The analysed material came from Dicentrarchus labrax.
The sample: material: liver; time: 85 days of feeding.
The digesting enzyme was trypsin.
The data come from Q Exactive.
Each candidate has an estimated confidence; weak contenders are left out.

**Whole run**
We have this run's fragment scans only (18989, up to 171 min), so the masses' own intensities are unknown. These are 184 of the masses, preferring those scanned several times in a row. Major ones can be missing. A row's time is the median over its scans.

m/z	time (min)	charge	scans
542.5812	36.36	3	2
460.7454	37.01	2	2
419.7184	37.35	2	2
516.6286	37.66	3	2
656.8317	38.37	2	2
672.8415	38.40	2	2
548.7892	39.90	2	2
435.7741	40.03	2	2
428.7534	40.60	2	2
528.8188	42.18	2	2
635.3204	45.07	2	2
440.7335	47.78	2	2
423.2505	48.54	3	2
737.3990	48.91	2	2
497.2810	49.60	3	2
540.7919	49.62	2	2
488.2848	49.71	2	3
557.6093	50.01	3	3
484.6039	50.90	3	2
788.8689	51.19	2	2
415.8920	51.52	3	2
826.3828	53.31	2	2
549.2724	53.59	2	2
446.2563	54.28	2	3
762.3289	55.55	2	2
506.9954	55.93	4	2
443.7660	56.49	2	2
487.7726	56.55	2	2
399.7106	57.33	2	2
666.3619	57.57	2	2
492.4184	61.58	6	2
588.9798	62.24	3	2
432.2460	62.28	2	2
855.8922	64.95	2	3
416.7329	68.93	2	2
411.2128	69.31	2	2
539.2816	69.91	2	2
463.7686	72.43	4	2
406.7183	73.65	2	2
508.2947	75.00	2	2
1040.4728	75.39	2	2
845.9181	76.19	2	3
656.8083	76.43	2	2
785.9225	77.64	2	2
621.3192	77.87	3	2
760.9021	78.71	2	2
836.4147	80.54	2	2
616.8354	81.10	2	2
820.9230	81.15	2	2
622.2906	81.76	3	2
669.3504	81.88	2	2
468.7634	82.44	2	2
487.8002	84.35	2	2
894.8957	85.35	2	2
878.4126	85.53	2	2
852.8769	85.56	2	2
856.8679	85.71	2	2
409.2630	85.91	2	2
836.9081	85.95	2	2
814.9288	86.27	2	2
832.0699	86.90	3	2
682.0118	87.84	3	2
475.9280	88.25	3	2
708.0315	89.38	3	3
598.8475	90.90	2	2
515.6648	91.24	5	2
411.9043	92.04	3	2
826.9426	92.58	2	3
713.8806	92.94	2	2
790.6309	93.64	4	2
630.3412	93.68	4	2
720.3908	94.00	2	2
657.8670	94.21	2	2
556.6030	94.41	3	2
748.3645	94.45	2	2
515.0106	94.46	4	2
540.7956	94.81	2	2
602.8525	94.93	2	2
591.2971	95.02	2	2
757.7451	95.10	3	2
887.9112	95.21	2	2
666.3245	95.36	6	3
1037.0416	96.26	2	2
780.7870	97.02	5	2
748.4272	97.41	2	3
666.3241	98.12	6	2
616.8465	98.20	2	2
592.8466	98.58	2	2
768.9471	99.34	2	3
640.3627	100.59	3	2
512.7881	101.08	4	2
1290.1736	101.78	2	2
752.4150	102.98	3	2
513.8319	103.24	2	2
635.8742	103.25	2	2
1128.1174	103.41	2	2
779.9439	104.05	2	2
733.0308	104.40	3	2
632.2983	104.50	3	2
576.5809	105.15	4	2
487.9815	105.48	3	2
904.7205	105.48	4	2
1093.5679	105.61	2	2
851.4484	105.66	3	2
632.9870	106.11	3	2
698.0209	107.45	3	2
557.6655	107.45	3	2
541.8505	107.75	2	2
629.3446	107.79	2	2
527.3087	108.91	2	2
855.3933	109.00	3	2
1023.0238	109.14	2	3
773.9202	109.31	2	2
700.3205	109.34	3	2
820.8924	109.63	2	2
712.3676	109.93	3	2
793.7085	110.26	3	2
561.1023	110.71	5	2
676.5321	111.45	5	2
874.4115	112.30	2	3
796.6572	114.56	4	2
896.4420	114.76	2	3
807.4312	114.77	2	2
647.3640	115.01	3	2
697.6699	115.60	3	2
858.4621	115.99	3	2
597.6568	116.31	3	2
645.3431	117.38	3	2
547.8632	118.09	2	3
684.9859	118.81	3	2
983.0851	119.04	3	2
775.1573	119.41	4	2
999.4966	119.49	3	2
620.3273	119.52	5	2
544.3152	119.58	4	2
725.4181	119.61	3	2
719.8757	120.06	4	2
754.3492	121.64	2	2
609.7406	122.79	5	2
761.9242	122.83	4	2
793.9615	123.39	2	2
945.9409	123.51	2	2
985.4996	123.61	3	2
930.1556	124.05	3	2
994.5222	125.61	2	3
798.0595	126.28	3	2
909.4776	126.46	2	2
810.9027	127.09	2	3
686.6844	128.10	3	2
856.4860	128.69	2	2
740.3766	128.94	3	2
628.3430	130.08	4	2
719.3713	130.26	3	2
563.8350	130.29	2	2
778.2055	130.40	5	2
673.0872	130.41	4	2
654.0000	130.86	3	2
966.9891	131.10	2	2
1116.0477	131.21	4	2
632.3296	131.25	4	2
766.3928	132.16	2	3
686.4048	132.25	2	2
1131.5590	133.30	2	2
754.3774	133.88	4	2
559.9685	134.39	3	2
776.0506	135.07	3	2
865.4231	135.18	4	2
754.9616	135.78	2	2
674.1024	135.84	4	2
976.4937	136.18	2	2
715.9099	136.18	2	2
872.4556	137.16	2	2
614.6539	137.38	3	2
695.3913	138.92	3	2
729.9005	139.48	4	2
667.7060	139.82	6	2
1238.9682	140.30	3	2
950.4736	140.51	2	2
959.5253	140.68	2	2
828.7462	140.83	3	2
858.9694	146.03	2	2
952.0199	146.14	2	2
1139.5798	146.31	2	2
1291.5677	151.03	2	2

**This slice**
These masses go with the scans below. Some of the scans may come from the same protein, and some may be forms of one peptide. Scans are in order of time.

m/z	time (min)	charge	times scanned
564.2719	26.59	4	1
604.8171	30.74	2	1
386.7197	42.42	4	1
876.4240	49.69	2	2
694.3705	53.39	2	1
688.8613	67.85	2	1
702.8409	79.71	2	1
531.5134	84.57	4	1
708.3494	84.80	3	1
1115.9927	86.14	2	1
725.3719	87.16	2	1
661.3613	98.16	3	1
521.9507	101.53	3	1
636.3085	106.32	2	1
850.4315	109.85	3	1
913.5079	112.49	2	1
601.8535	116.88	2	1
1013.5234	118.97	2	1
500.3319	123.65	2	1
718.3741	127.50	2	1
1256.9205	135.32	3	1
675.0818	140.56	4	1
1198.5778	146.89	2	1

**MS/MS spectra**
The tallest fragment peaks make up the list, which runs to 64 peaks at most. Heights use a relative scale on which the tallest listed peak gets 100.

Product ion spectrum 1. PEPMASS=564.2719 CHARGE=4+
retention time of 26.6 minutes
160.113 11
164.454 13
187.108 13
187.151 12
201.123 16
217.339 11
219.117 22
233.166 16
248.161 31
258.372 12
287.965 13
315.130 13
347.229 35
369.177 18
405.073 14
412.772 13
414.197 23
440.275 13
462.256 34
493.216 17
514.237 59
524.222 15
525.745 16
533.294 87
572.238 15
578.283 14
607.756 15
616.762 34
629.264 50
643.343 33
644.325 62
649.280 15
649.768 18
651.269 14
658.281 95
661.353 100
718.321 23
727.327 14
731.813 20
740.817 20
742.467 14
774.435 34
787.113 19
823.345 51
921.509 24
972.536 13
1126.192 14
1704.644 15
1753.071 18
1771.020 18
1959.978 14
Peak annotations:
201.123: VT internal
248.161: y2
315.130: QAD internal
347.229: y3
414.197: QADV internal
462.256: y4
514.237: b4
524.222: b9++
533.294: y5
572.238: b10-H2O++
607.756: b11-H2O++
616.762: b11++
629.264: b5
643.343: y6-H2O
644.325: y6-NH3
658.281: b12-H2O++
661.353: y6
731.813: b13-H2O++
740.817: b13++
774.435: y7
823.345: b7
921.509: y8
Candidate sequences:
  NRQDN(deam)GHHSNATFIQADVTK (confidence 98%)
From: phosphoethanolamine N-methyltransferase (pmt, A0A8C4F0C1)

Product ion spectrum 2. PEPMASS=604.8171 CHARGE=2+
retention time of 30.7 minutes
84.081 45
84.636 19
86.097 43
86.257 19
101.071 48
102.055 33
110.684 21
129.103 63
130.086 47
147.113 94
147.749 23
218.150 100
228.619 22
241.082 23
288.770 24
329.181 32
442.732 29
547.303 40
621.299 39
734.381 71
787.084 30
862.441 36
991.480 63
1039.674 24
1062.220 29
Peak annotations:
84.081: immonium K-NH3
86.097: immonium L/I
101.071: immonium Q
102.055: immonium E
129.103: y1-H2O
130.086: y1-NH3
147.113: y1
218.150: y2
329.181: y3-H2O
547.303: y9++
621.299: b5
734.381: b6
862.441: b7
991.480: b8
Candidate sequences:
  DRFTTLQEAK (confidence 99%)
From: Uricase (uox, A0A8C4IAE6)

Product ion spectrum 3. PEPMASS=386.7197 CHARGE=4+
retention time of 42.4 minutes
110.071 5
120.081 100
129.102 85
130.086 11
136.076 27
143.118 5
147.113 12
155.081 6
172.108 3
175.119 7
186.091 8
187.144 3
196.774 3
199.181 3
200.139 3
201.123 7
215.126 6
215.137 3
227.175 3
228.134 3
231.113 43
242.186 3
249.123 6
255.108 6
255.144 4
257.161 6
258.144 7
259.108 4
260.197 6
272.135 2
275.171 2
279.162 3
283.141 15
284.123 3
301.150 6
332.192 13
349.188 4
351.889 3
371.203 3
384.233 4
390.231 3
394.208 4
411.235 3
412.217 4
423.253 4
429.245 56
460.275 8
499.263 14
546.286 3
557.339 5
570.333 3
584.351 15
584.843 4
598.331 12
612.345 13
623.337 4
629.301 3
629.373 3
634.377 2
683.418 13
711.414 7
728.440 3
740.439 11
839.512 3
Peak annotations:
120.081: immonium F
129.102: y1-H2O
130.086: y1-NH3
147.113: y1
215.126: y4++
249.123: a2
257.161: y2-H2O
258.144: y2-NH3
259.108: b2-H2O
275.171: y2
283.141: PGQ internal
332.192: y3
351.889: y9+++
371.203: VDR internal
384.233: RLN internal
390.231: y10+++
411.235: y4-H2O
412.217: y4-NH3
423.253: y11+++
429.245: y4
499.263: DRLN internal
557.339: y5
584.843: y10++
598.331: b10-NH3++
629.301: b5-H2O
634.377: y11++
Candidate sequences:
  EFVDRLNLKPGQK (confidence 99%)
From: phosphoethanolamine N-methyltransferase (pmt, A0A8C4F0C1)

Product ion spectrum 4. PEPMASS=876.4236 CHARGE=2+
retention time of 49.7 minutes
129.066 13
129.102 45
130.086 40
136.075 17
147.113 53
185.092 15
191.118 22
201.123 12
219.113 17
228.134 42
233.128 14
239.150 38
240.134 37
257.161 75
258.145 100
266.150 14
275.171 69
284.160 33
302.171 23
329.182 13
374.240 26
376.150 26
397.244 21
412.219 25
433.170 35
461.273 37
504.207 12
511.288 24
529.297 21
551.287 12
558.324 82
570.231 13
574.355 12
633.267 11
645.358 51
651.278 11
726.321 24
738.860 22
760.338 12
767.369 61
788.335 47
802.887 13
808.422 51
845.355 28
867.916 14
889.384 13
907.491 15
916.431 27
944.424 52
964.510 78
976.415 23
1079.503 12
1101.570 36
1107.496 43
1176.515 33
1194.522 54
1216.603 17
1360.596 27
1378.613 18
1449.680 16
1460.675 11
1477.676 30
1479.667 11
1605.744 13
Peak annotations:
129.066: AG internal
129.102: y1-H2O
130.086: y1-NH3
136.075: immonium Y
147.113: y1
185.092: SP internal
191.118: a2
219.113: b2
228.134: VQ internal
257.161: y2-H2O
258.145: y2-NH3
266.150: PSV-H2O internal
275.171: y2
284.160: PSV internal
374.240: y3
376.150: PYD internal
412.219: PSVQ internal
433.170: GPYD internal
461.273: y4
551.287: y10++
558.324: y5
570.231: PYDHG internal
633.267: b6-H2O
645.358: y6
651.278: b6
738.860: y13++
760.338: a7
767.369: y14++
788.335: b7
802.887: y15++
808.422: y7
845.355: b8
867.916: parent-NH3++
907.491: y8
916.431: a9
944.424: b9
964.510: y9
1101.570: y10
1107.496: b10
1176.515: b11-H2O
1194.522: b11
1216.603: y11
1360.596: b13-H2O
1378.613: b13
1449.680: a14
1477.676: b14
1605.744: b15
Candidate sequences:
  FAGPYDHGVYSPSVQK (confidence 99%)
From: Uricase (uox, A0A8C4IAE6)

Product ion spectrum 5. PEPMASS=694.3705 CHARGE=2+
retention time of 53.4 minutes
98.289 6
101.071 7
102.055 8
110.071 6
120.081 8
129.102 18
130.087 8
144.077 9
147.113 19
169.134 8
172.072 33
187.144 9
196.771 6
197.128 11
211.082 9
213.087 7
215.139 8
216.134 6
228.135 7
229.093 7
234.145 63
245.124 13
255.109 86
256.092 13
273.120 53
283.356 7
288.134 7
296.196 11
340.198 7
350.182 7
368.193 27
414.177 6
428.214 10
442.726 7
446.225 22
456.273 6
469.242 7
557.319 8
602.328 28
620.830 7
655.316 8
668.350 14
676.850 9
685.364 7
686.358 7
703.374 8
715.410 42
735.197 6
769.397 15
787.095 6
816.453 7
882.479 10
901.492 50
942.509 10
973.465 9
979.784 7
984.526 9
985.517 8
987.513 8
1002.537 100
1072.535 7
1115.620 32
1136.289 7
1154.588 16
Peak annotations:
129.102: y1-H2O
130.087: y1-NH3
144.077: a2
147.113: y1
172.072: b2
187.144: TI-CO internal
197.128: TI-H2O internal
213.087: PD internal
215.139: TI internal
216.134: y2-H2O
234.145: y2
245.124: a3
255.109: b3-H2O
256.092: b3-NH3
273.120: b3
288.134: TW internal
368.193: b4-H2O
428.214: y4-H2O
446.225: y4
456.273: WLR internal
469.242: b5-H2O
557.319: TWLR internal
602.328: y5
655.316: b6-H2O
685.364: parent-H2O++
715.410: y6
901.492: y7
942.509: b8
984.526: y8-H2O
985.517: y8-NH3
1002.537: y8
1115.620: y9
1154.588: b10
Candidate sequences:
  NGTITWLRPDSK (confidence 99%)
From: S-adenosylmethionine synthase (mat1a, A0A8C4D990)

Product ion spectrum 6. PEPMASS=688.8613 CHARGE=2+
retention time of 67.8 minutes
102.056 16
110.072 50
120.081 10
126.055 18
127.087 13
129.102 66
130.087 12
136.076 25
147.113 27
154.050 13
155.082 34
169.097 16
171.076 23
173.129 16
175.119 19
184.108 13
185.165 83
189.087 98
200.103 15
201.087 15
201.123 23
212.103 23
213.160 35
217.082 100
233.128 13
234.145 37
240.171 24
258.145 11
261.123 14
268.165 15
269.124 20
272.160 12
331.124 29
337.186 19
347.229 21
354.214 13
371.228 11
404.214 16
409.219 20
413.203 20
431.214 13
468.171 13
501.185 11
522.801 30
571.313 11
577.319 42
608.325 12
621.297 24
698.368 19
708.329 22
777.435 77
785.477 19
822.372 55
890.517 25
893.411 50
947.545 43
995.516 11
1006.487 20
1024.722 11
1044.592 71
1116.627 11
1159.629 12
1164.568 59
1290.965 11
Peak annotations:
120.081: immonium F
175.119: y1
185.165: a2
213.160: b2
272.160: IGT internal
371.228: b4
409.219: y3
621.297: y5
708.329: y6
822.372: y7
893.411: y8
1006.487: y9
1164.568: y11
Candidate sequences:
  VIGTLANSPDFSR (confidence 99%)
From: endothelin-converting enzyme 1 (ece2b, A0A8P4KJM0)

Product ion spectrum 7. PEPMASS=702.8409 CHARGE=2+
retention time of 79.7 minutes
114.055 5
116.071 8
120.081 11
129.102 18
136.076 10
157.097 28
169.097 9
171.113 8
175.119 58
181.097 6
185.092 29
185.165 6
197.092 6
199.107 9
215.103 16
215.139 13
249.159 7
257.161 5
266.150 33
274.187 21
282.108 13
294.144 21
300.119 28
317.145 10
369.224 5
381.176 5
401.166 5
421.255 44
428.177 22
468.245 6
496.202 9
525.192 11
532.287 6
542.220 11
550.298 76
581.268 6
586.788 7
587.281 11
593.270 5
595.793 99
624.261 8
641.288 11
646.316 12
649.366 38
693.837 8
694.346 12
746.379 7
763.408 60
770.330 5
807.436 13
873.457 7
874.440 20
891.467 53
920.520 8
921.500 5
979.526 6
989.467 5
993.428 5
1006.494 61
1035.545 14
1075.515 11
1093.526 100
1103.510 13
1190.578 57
Peak annotations:
114.055: b1
120.081: immonium F
157.097: PS-CO internal
171.113: TP-CO internal
175.119: y1
181.097: TP-H2O internal
185.092: PS internal
197.092: b2-H2O
199.107: TP internal
215.103: b2
257.161: y2-NH3
274.187: y2
282.108: PSD-H2O internal
294.144: b3-H2O
300.119: PSD internal
381.176: b4-H2O
401.166: TPSD internal
421.255: y3
428.177: PSDQ internal
496.202: b5-H2O
532.287: y4-H2O
542.220: PSDQN internal
550.298: y4
586.788: y10-H2O++
587.281: y10-NH3++
595.793: y10++
624.261: b6-H2O
641.288: PSDQNV internal
646.316: y11++
649.366: y5
693.837: parent-H2O++
746.379: y6-NH3
763.408: y6
873.457: y7-H2O
874.440: y7-NH3
891.467: y7
989.467: y8-NH3
1006.494: y8
1075.515: y9-H2O
1093.526: y9
1190.578: y10
Candidate sequences:
  (ac)-ATPSDQNVEFVR (confidence 99%)
From: Uricase (uox, A0A8C4IAE6)

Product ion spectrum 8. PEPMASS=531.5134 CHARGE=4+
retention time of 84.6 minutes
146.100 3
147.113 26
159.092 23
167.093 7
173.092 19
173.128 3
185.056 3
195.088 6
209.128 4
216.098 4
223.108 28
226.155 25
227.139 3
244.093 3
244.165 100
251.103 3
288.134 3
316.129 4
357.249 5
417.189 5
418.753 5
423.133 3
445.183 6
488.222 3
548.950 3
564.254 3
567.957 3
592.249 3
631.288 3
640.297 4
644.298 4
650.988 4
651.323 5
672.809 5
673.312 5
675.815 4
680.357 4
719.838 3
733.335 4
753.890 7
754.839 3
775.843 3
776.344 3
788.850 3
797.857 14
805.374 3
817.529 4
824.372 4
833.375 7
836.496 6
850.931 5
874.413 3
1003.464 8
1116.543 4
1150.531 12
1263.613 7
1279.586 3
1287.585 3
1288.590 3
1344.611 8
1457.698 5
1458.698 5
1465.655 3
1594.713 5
Peak annotations:
147.113: y1
159.092: immonium W
167.093: GH-CO internal
173.092: b2
195.088: GH internal
223.108: SY-CO internal
226.155: y2-H2O
227.139: y2-NH3
244.165: y2
251.103: SY internal
288.134: TW internal
316.129: WE internal
357.249: y3
445.183: SYGH internal
650.988: y16+++
651.323: y16+++ 13C
675.815: b12++
680.357: y11++
753.890: y12++
850.931: y14++
Candidate sequences:
  TASYGHFGRPEFTWEIPK (confidence 90%)
From: S-adenosylmethionine synthase (mat1a, A0A8C4D990)

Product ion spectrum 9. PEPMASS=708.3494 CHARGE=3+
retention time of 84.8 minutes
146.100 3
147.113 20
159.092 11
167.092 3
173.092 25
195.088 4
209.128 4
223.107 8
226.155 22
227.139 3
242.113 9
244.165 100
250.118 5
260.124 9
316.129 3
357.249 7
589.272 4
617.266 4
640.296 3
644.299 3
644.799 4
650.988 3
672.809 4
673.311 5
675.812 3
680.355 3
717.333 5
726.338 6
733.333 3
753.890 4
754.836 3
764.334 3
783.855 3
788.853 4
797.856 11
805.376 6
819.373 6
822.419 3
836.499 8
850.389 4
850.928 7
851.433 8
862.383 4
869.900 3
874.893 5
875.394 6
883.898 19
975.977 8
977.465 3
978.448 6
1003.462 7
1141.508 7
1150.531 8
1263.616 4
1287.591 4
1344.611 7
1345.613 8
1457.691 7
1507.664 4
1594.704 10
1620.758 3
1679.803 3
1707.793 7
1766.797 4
The same neutral mass as scan 8, at another charge and at about the same time. The peaks in common include scan 8's b12++, y1, y2, y3, y11++, y12++, y14++ and y16+++.
Peak annotations:
147.113: y1
159.092: immonium W
167.092: GH-CO internal
173.092: b2
195.088: GH internal
226.155: y2-H2O
227.139: y2-NH3
242.113: b3-H2O
244.165: y2
260.124: b3
316.129: WE internal
357.249: y3
589.272: a6
617.266: b6
650.988: y16+++
675.812: b12++
680.355: y11++
717.333: b13-H2O++
726.338: b13++
753.890: y12++
764.334: b7
819.373: b14++
822.419: y13++
850.928: y14++
851.433: y14++ 13C
874.893: b15-H2O++
875.394: b15-H2O++ 13C
883.898: b15++
975.977: y16++
977.465: b9
1766.797: b15
Candidate sequences:
  TASYGHFGRPEFTWEIPK (confidence 99%)
From: S-adenosylmethionine synthase (mat1a, A0A8C4D990)

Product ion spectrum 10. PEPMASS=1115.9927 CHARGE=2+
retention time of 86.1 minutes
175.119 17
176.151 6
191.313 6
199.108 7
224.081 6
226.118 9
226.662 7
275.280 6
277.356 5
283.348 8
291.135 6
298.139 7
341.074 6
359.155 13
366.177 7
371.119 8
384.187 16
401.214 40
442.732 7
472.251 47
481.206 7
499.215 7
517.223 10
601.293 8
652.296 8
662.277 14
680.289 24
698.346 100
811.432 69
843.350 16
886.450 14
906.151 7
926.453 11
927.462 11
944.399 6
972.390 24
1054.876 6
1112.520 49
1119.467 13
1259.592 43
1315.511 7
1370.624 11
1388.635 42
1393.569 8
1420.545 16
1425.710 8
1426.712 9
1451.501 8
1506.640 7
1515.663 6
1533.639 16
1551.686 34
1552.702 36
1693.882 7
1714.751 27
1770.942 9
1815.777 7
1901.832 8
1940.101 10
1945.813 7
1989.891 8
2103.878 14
Peak annotations:
175.119: y1
226.118: b2-H2O
298.139: PEA internal
359.155: b3
384.187: y3-NH3
401.214: y3
472.251: y4
499.215: b5-H2O
517.223: b5
601.293: y5
652.296: a6
662.277: b6-H2O
680.289: b6
698.346: y6
811.432: y7
843.350: b7
926.453: y8
927.462: y8 13C
944.399: a8
972.390: b8
1112.520: y10
1119.467: b9
1259.592: y11
1370.624: y12-H2O
1388.635: y12
1420.545: b12
1533.639: b13
1551.686: y13
1552.702: y13 13C
1714.751: y14
Candidate sequences:
  KDDGTYYEFGEDIPEAPER (confidence 99%)
From: Asparagine--tRNA ligase, cytoplasmic (nars1, A0A8P4FX03)

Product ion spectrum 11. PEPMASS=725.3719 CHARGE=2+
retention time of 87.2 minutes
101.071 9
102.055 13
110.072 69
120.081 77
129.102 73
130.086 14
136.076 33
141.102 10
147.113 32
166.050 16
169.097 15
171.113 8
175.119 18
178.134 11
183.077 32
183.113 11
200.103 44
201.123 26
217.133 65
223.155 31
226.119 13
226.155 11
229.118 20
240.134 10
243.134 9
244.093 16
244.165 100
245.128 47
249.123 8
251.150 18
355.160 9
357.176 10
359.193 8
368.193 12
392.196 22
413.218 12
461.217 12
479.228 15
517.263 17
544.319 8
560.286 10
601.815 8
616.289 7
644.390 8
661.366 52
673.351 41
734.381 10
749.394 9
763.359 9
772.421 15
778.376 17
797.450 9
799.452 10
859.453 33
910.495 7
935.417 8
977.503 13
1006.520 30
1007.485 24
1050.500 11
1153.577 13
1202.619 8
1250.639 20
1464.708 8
Peak annotations:
101.071: immonium Q
120.081: immonium F
129.102: y1-H2O
130.086: y1-NH3
147.113: y1
183.077: b2-NH3
200.103: b2
226.155: y2-H2O
244.165: y2
359.193: y3
392.196: PFF internal
479.228: PFFS internal
517.263: y5
673.351: y7
772.421: y8
859.453: y9
1006.520: y10
1250.639: y12
Candidate sequences:
  AQPFFSVGVSADPK (confidence 99%)
From: endothelin-converting enzyme 1 (ece2b, A0A8P4KJM0)

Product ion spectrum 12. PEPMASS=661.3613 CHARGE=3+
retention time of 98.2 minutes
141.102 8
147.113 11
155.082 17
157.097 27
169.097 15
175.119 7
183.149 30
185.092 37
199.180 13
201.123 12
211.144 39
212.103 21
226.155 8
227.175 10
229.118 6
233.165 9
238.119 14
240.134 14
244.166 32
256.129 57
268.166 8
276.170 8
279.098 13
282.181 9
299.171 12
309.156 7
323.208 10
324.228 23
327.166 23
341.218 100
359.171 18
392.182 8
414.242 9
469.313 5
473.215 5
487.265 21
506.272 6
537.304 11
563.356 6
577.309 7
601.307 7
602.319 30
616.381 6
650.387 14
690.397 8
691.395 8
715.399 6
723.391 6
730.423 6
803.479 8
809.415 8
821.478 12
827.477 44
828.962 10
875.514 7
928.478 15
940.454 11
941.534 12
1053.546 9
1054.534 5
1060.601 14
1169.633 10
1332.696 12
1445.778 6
Peak annotations:
141.102: PA-CO internal
147.113: y1
157.097: a2
169.097: PA internal
183.149: PL-CO internal
185.092: b2
199.180: LL-CO internal
201.123: DI-CO internal
211.144: PL internal
212.103: NP internal
226.155: y2-H2O
227.175: LL internal
229.118: DI internal
238.119: b3-H2O
240.134: PAA internal
244.166: y2
256.129: b3
276.170: FK internal
279.098: YD internal
282.181: APL internal
299.171: a4
309.156: b4-H2O
323.208: y3-H2O
324.228: PLL internal
327.166: b4
341.218: y3
359.171: PNF internal
392.182: LYD internal
414.242: y7++
469.313: y4
473.215: NPNF internal
487.265: PNFK internal
537.304: b6
563.356: PAAPLL internal
602.319: PLLYD internal
616.381: y5
650.387: b7
715.399: PLLYDI internal
723.391: y12++
730.423: y6
827.477: y7
928.478: b9
1169.633: y10
1332.696: y11
1445.778: y12
Candidate sequences:
  SPAAPLLYDINPNFKPPK (confidence 99%)
From: Asparagine--tRNA ligase, cytoplasmic (nars1, A0A8P4FX03)
Probable second peptide in the scan: GPIIMELQTYR [z=2] - b2 155.082, y1 175.119, b3 268.166, y6 809.415, y7 940.454, y8 1053.546

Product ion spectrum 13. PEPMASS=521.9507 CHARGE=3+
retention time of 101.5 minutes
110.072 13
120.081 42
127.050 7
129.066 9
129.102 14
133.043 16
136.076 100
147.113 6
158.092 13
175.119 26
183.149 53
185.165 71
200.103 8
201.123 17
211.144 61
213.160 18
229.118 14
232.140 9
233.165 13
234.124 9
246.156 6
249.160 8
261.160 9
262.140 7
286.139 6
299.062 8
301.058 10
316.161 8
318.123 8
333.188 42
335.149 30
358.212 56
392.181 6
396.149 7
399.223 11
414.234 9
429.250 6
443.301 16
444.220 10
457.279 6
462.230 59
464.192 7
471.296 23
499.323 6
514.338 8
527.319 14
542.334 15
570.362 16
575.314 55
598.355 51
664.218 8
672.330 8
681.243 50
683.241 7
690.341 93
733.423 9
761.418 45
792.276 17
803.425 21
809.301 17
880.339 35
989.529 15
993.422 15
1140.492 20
Peak annotations:
136.076: immonium Y
158.092: y1-NH3
175.119: y1
185.165: VL-CO internal
201.123: LD-CO internal
213.160: VL internal
229.118: LD internal
232.140: y2
286.139: ADV internal
316.161: y3-NH3
333.188: y3
392.181: YLD internal
399.223: ADVL internal
414.234: b4
444.220: y4-H2O
462.230: y4
499.323: a5
527.319: b5
570.362: a6
575.314: y5
598.355: b6
672.330: y6-H2O
690.341: y6
733.423: a7
761.418: b7
803.425: y7
989.529: b9
Candidate sequences:
  KADVLAYLDLETGR (confidence 99%)
From: Amine oxidase (aoc2, A0A8C4DNA7)

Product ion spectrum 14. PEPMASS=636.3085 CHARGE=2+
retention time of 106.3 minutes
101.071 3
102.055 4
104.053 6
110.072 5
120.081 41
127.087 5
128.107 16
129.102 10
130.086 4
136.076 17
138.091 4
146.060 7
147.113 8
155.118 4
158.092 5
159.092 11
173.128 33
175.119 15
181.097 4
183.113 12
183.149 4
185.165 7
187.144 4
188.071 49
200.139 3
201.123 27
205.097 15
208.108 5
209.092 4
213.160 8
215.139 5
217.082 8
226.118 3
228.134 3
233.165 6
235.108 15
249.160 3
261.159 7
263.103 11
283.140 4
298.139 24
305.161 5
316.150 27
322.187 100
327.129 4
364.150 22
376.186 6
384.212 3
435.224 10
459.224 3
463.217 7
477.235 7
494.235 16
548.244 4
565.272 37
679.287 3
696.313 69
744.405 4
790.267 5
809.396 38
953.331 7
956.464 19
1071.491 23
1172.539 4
Peak annotations:
104.053: immonium M
120.081: immonium F
158.092: y1-NH3
173.128: a2
175.119: y1
183.113: b2-H2O
201.123: b2
217.082: TD internal
233.165: FL-CO internal
235.108: DF-CO internal
261.159: FL internal
263.103: DF internal
283.140: y5++
298.139: b3-H2O
305.161: y2-NH3
316.150: b3
322.187: y2
364.150: TDF internal
376.186: DFL internal
435.224: a4
463.217: b4
477.235: TDFL internal
494.235: y4
548.244: y5-NH3
565.272: y5
679.287: y6-NH3
696.313: y6
809.396: y7
956.464: y8
1071.491: y9
1172.539: y10
Candidate sequences:
  VTDFLMAGDFR (confidence 99%)
From: Phospholipase B-like (plbd1a, A0A8C4EM23)

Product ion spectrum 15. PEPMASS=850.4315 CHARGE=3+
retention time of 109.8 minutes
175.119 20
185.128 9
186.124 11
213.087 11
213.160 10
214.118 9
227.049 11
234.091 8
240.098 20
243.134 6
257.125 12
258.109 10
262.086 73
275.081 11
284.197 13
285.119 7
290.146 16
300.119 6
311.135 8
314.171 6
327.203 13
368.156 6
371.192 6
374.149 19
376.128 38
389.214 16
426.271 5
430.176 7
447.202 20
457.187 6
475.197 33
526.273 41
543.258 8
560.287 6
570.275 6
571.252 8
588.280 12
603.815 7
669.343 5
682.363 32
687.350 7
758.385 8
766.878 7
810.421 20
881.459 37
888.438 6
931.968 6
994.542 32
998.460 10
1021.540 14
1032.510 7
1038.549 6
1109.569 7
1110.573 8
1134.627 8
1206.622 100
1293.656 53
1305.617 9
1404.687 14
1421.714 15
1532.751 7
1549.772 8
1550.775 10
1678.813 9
Peak annotations:
175.119: y1
185.128: AL internal
186.124: NV-CO internal
213.087: PD internal
213.160: VL internal
214.118: NV internal
234.091: a2
240.098: EQ-H2O internal
243.134: LE internal
257.125: QQ internal
258.109: EQ internal
262.086: b2
275.081: C(cam)N internal
284.197: LVA internal
290.146: y2
300.119: SPD internal
314.171: ALE internal
327.203: NVL internal
371.192: LEQ internal
374.149: C(cam)NV internal
376.128: b3
389.214: y3
426.271: NVLV internal
447.202: a4
457.187: b4-H2O
475.197: b4
526.273: y4
560.287: a5
570.275: b5-H2O
571.252: b5-NH3
588.280: b5
603.815: y11++
669.343: b6-H2O
682.363: y6
687.350: b6
758.385: b7
766.878: y14-NH3++
810.421: y7
881.459: y8
931.968: y17++
994.542: y9
1109.569: y10
1110.573: y10 13C
1206.622: y11
1293.656: y12
1404.687: y13-NH3
1421.714: y13
1532.751: y14-NH3
1549.772: y14
1550.775: y14 13C
1678.813: y15
Candidate sequences:
  TC(cam)NVLVALEQQSPDIAQGVHVDR (confidence 99%)
From: S-adenosylmethionine synthase (mat1a, A0A8C4D990)

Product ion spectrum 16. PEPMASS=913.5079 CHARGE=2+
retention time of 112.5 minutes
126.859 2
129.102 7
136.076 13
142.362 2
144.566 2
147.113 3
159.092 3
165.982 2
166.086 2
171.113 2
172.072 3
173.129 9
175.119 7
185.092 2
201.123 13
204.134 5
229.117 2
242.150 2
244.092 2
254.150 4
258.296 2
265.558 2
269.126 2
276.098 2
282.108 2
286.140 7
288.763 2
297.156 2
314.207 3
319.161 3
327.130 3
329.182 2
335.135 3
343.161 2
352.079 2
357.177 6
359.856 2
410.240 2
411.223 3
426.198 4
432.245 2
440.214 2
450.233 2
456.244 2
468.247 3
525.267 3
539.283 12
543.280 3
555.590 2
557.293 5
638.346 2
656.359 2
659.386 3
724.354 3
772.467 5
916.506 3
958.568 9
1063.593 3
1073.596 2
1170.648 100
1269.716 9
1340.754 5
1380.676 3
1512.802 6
Peak annotations:
171.113: LG internal
173.129: a2
175.119: y1
201.123: b2
244.092: GDA internal
286.140: LGD internal
314.207: b3
343.161: GDAV internal
357.177: LGDA internal
468.247: b5-H2O
539.283: b6-H2O
557.293: b6
638.346: b7-H2O
656.359: b7
659.386: y6
772.467: y7
958.568: y9
1073.596: y10
1170.648: y11
1269.716: y12
1340.754: y13
1512.802: y15
Candidate sequences:
  TVLGDAVPDSVLTQAAIR (confidence 99%)
From: HBS1-like protein (A0A8C4E673)

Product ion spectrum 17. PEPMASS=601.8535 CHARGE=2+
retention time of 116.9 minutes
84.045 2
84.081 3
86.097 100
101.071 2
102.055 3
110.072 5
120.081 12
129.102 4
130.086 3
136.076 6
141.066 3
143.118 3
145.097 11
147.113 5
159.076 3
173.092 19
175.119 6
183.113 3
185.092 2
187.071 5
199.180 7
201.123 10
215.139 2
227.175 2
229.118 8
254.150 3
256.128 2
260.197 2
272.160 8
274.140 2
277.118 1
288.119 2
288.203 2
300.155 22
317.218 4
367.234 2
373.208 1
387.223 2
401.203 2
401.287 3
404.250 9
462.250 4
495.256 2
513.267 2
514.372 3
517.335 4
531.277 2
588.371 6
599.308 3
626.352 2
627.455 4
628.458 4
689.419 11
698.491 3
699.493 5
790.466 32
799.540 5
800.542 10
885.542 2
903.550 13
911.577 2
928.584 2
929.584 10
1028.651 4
Peak annotations:
84.081: immonium K-NH3
86.097: immonium L/I
129.102: y1-H2O
130.086: y1-NH3
147.113: y1
159.076: a2
183.113: LS-H2O internal
187.071: b2
199.180: II-CO internal
201.123: LS internal
215.139: IT internal
227.175: II internal
229.118: DI internal
256.128: TTA-H2O internal
260.197: y2
272.160: a3
274.140: TTA internal
300.155: b3
317.218: y3
373.208: TALS internal
387.223: y4-NH3
404.250: y4
517.335: y5
588.371: y6
689.419: y7
790.466: y8
885.542: y9-H2O
903.550: y9
Candidate sequences:
  ADIITTALSGIK (confidence 99%)
From: Polyribonucleotide nucleotidyltransferase 1, mitochondrial (LOC127379393, A0A8P4GA33)
Probable second peptide in the scan: TAVETAILLLR [z=2] - b2 173.092, y1 175.119, y2 288.203, b4 401.203, y3 401.287, y4 514.372, y5 627.455, y6 698.491, y7 799.540, y8 928.584

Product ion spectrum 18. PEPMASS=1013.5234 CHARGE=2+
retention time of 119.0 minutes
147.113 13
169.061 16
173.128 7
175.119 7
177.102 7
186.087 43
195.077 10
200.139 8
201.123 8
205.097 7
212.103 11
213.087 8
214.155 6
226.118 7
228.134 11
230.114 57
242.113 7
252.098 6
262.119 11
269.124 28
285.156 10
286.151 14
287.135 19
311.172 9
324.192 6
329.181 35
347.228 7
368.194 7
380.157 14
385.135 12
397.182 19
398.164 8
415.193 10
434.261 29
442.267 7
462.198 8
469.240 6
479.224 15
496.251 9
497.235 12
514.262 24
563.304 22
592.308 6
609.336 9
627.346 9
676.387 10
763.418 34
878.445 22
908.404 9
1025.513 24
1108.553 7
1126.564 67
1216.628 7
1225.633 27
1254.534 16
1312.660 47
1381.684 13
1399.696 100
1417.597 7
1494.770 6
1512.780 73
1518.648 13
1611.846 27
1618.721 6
Peak annotations:
147.113: y1
169.061: b2-NH3
173.128: LS-CO internal
186.087: b2
200.139: QV-CO internal
201.123: LS internal
212.103: QT-H2O internal
228.134: QV internal
230.114: QT internal
269.124: b3-H2O
287.135: b3
311.172: TQV-H2O internal
329.181: TQV internal
347.228: y3
397.182: b4-H2O
398.164: b4-NH3
415.193: b4
434.261: y4
442.267: TQVL internal
496.251: b5-H2O
497.235: b5-NH3
514.262: b5
563.304: y5
609.336: b6-H2O
627.346: b6
676.387: y6
763.418: y7
878.445: y8
1025.513: y9
1108.553: y10-H2O
1126.564: y10
1225.633: y11
1312.660: y12
1381.684: y13-H2O
1399.696: y13
1494.770: y14-H2O
1512.780: y14
1611.846: y15
Candidate sequences:
  GQTQVLSSVTFDSLESSIK (confidence 99%)
From: Polyribonucleotide nucleotidyltransferase 1, mitochondrial (LOC127379393, A0A8P4GA33)

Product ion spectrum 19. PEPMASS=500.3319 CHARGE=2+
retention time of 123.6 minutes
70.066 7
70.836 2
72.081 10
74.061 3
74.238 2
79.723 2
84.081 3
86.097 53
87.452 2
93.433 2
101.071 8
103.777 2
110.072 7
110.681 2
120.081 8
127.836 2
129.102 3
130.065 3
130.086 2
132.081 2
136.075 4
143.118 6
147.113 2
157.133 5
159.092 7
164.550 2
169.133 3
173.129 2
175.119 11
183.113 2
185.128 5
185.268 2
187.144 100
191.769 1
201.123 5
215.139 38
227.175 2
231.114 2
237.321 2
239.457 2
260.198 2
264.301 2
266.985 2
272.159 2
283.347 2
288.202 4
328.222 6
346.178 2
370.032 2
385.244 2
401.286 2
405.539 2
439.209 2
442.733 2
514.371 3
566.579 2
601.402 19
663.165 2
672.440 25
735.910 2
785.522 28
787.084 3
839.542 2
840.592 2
Peak annotations:
74.061: a1
86.097: immonium L/I
157.133: LA-CO internal
173.129: SL-CO internal
175.119: y1
183.113: SL-H2O internal
185.128: LA internal
187.144: a2
201.123: SL internal
215.139: b2
227.175: LL internal
272.159: LAS internal
288.202: y2
328.222: b3
385.244: LLAS internal
401.286: y3
514.371: y4
601.402: y5
672.440: y6
785.522: y7
Candidate sequences:
  TLLASLLLR (confidence 99%)
From: Ras GTPase-activating protein 1 (LOC127376648, A0A8C4P136)

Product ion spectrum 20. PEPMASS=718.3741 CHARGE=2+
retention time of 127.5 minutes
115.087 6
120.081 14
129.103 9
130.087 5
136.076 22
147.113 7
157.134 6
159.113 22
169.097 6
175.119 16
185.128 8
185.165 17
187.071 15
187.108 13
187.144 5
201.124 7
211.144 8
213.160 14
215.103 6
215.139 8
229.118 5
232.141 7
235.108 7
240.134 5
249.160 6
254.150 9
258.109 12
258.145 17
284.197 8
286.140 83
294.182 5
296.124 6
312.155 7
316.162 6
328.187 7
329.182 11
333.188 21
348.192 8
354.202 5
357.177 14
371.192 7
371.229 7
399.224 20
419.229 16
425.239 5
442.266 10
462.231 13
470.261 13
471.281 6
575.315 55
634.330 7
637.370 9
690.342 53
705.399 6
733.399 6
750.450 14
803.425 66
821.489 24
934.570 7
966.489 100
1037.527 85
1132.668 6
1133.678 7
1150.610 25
Compared with scan 13, this peptide measures about 128.10 Da lighter. The peaks in common include scan 13's y1, y2, y3, y4, y5, y6 and y7. Moved by the same mass: scan 13's b4 to 286.140 (b3 here), b5 to 399.224 (b4 here), b6 to 470.261 (b5 here).
Peak annotations:
136.076: immonium Y
157.134: LA-CO internal
175.119: y1
185.128: LA internal
185.165: VL-CO internal
187.071: b2
187.108: DV-CO internal
201.124: LD-CO internal
213.160: VL internal
215.103: DV internal
229.118: LD internal
232.141: y2
235.108: AY internal
258.145: a3
284.197: VLA internal
286.140: b3
316.162: y3-NH3
328.187: DVL internal
333.188: y3
348.192: LAY internal
371.229: a4
399.224: b4
442.266: a5
462.231: y4
470.261: b5
575.315: y5
690.342: y6
803.425: y7
966.489: y8
1037.527: y9
1150.610: y10
Candidate sequences:
  ADVLAYLDLETGR (confidence 99%)
From: Amine oxidase (aoc2, A0A8C4DNA7)

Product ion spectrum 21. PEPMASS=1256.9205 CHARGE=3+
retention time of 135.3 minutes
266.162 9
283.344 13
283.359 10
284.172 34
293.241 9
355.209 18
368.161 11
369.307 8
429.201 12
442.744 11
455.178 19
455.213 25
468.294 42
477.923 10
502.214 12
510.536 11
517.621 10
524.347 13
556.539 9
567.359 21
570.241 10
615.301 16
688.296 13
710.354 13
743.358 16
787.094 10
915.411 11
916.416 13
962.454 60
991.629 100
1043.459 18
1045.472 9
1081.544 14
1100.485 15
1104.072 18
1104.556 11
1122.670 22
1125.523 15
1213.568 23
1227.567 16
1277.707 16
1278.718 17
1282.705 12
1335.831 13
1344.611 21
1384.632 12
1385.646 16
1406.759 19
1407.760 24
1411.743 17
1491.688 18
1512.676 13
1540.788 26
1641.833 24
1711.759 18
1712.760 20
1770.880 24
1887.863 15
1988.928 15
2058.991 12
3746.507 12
Peak annotations:
266.162: y2-H2O
284.172: y2
355.209: y3
368.161: FGY internal
468.294: y4
502.214: b4
524.347: PLTIV internal
567.359: y5
615.301: b5
743.358: b7
915.411: b9
916.416: b9 13C
991.629: y9
1043.459: b10
1100.485: b11
1122.670: y10
1213.568: b12
1282.705: y11
1344.611: b13
1411.743: y12
1491.688: b14
1540.788: y13
1641.833: y14
1711.759: b16
1712.760: b16 13C
1770.880: y15
Candidate sequences:
  KEEDIGAGDQGLMFGYATDETEEC(cam)MPLTIVLAHK (confidence 99%)
From: S-adenosylmethionine synthase (mat1a, A0A8C4D990)

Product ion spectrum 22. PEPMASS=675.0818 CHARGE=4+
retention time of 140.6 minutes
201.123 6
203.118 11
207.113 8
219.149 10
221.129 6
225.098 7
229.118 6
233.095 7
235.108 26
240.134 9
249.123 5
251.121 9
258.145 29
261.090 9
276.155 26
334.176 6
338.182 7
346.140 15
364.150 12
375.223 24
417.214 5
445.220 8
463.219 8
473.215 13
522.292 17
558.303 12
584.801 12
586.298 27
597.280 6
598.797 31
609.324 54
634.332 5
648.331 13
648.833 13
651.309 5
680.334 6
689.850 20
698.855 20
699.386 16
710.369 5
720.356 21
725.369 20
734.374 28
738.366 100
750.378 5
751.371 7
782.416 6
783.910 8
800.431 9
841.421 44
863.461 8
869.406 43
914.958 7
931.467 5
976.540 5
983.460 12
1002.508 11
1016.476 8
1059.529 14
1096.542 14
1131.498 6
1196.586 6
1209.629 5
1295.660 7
Peak annotations:
201.123: VT internal
207.113: SF-CO internal
221.129: a2
225.098: SH internal
229.118: VE internal
233.095: TM internal
235.108: SF internal
249.123: b2
258.145: y2-H2O
261.090: ME internal
276.155: y2
334.176: SFV internal
338.182: SHL internal
346.140: ESF-H2O internal
364.150: ESF internal
375.223: y3
417.214: LTMA internal
445.220: a4
463.219: ESFV internal
473.215: b4
522.292: y4
558.303: a5
586.298: b5
598.797: b11++
609.324: y5
648.331: b12++
648.833: b12++ 13C
651.309: y11++
689.850: b13-H2O++
698.855: b13++
699.386: b6
720.356: y6-H2O
725.369: b14-H2O++
734.374: b14++
738.366: y6
751.371: y13++
782.416: b7-H2O
783.910: b15++
800.431: b7
841.421: b16++
869.406: y7
914.958: b17++
931.467: b8
1002.508: b9
1016.476: y8
1059.529: b10
1131.498: y9
1196.586: b11
1295.660: b12
Candidate sequences:
  FTSHLLTMAGHVTAVDFMESFVEK (confidence 99%)
From: phosphoethanolamine N-methyltransferase (pmt, A0A8C4F0C1)

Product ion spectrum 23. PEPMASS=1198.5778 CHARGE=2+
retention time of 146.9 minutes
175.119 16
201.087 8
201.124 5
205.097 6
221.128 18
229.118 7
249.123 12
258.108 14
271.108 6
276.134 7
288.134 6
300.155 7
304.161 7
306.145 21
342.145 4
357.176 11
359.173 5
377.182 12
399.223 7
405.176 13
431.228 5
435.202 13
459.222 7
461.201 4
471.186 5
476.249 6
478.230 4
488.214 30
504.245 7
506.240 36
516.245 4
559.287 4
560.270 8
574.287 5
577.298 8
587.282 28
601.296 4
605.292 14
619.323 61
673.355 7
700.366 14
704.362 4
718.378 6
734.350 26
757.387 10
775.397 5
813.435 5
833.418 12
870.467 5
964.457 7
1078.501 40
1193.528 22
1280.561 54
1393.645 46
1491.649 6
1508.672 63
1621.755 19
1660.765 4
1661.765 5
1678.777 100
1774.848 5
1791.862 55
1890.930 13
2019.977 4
Peak annotations:
175.119: y1
201.087: AE internal
201.124: LS internal
205.097: FG internal
221.128: a2
229.118: EV internal
249.123: b2
258.108: GAE internal
276.134: FGA internal
288.134: b3-H2O
300.155: AEV internal
304.161: y2
306.145: b3
357.176: GAEV internal
359.173: b4-H2O
377.182: b4
399.223: EVLG internal
405.176: FGAE internal
435.202: y3
488.214: b5-H2O
506.240: y4
577.298: a6
587.282: b6-H2O
605.292: b6
619.323: y5
700.366: b7-H2O
718.378: b7
734.350: y6
757.387: b8-H2O
775.397: b8
833.418: y7
870.467: b9-H2O
964.457: y8
1078.501: y9
1193.528: y10
1280.561: y11
1393.645: y12
1491.649: y13-NH3
1508.672: y13
1621.755: y14
1660.765: y15-H2O
1661.765: y15-H2O 13C
1678.777: y15
1774.848: y16-NH3
1791.862: y16
1890.930: b18
2019.977: y18
Candidate sequences:
  TFGAEVLGLDLSDNMVDIAMER (confidence 99%)
From: phosphoethanolamine N-methyltransferase (pmt, A0A8C4F0C1)

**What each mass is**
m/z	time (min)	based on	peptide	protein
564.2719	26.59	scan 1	NRQDN(deam)GHHSNATFIQADVTK	pmt
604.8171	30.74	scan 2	DRFTTLQEAK	uox
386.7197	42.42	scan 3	EFVDRLNLKPGQK	pmt
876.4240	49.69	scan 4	FAGPYDHGVYSPSVQK	uox
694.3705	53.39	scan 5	NGTITWLRPDSK	mat1a
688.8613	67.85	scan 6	VIGTLANSPDFSR	ece2b
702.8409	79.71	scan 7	(ac)-ATPSDQNVEFVR	uox
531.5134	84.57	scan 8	TASYGHFGRPEFTWEIPK	mat1a
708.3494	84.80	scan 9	TASYGHFGRPEFTWEIPK	mat1a
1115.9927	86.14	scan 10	KDDGTYYEFGEDIPEAPER	nars1
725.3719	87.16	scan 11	AQPFFSVGVSADPK	ece2b
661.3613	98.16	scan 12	SPAAPLLYDINPNFKPPK	nars1
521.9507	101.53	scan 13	KADVLAYLDLETGR	aoc2
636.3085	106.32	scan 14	VTDFLMAGDFR	plbd1a
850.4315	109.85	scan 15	TC(cam)NVLVALEQQSPDIAQGVHVDR	mat1a
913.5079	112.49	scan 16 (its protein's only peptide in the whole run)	TVLGDAVPDSVLTQAAIR	HBS1-like protein (A0A8C4E673) (rests on one peptide)
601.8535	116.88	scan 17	ADIITTALSGIK	Polyribonucleotide nucleotidyltransferase 1, mitochondrial (A0A8P4GA33)
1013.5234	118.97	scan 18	GQTQVLSSVTFDSLESSIK	Polyribonucleotide nucleotidyltransferase 1, mitochondrial (A0A8P4GA33)
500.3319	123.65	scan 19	TLLASLLLR	Ras GTPase-activating protein 1 (A0A8C4P136)
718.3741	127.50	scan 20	ADVLAYLDLETGR	aoc2
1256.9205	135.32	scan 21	KEEDIGAGDQGLMFGYATDETEEC(cam)MPLTIVLAHK	mat1a
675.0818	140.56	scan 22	FTSHLLTMAGHVTAVDFMESFVEK	pmt
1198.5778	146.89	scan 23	TFGAEVLGLDLSDNMVDIAMER	pmt

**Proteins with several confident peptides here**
- Scans 1, 3, 22 and 23: 4 peptides of phosphoethanolamine N-methyltransferase (pmt, A0A8C4F0C1). These scans cover residues 67-110, 277-289 and 307-328 of its 496 residues.
- Scans 2, 4 and 7: 3 peptides of Uricase (uox, A0A8C4IAE6). These scans cover residues 2-13, 171-180 and 217-232 of its 299 residues.
- Scans 5, 8, 9, 15 and 21: 4 peptides of S-adenosylmethionine synthase (mat1a, A0A8C4D990). These scans cover residues 95-151, 162-173 and 366-383 of its 387 residues.
- Scans 6 and 11: 2 peptides of endothelin-converting enzyme 1 (ece2b, A0A8P4KJM0). These scans cover residues 227-240 and 732-744 of its 763 residues.
- Scans 10 and 12: 2 peptides of Asparagine--tRNA ligase, cytoplasmic (nars1, A0A8P4FX03). These scans cover residues 379-396 and 418-436 of its 559 residues.
- Scans 13 and 20: 2 peptides of Amine oxidase (aoc2, A0A8C4DNA7). These scans cover residues 99-112 of its 754 residues.
- Scans 17 and 18: 2 peptides of Polyribonucleotide nucleotidyltransferase 1, mitochondrial (LOC127379393, A0A8P4GA33). These scans cover residues 375-405 of its 771 residues.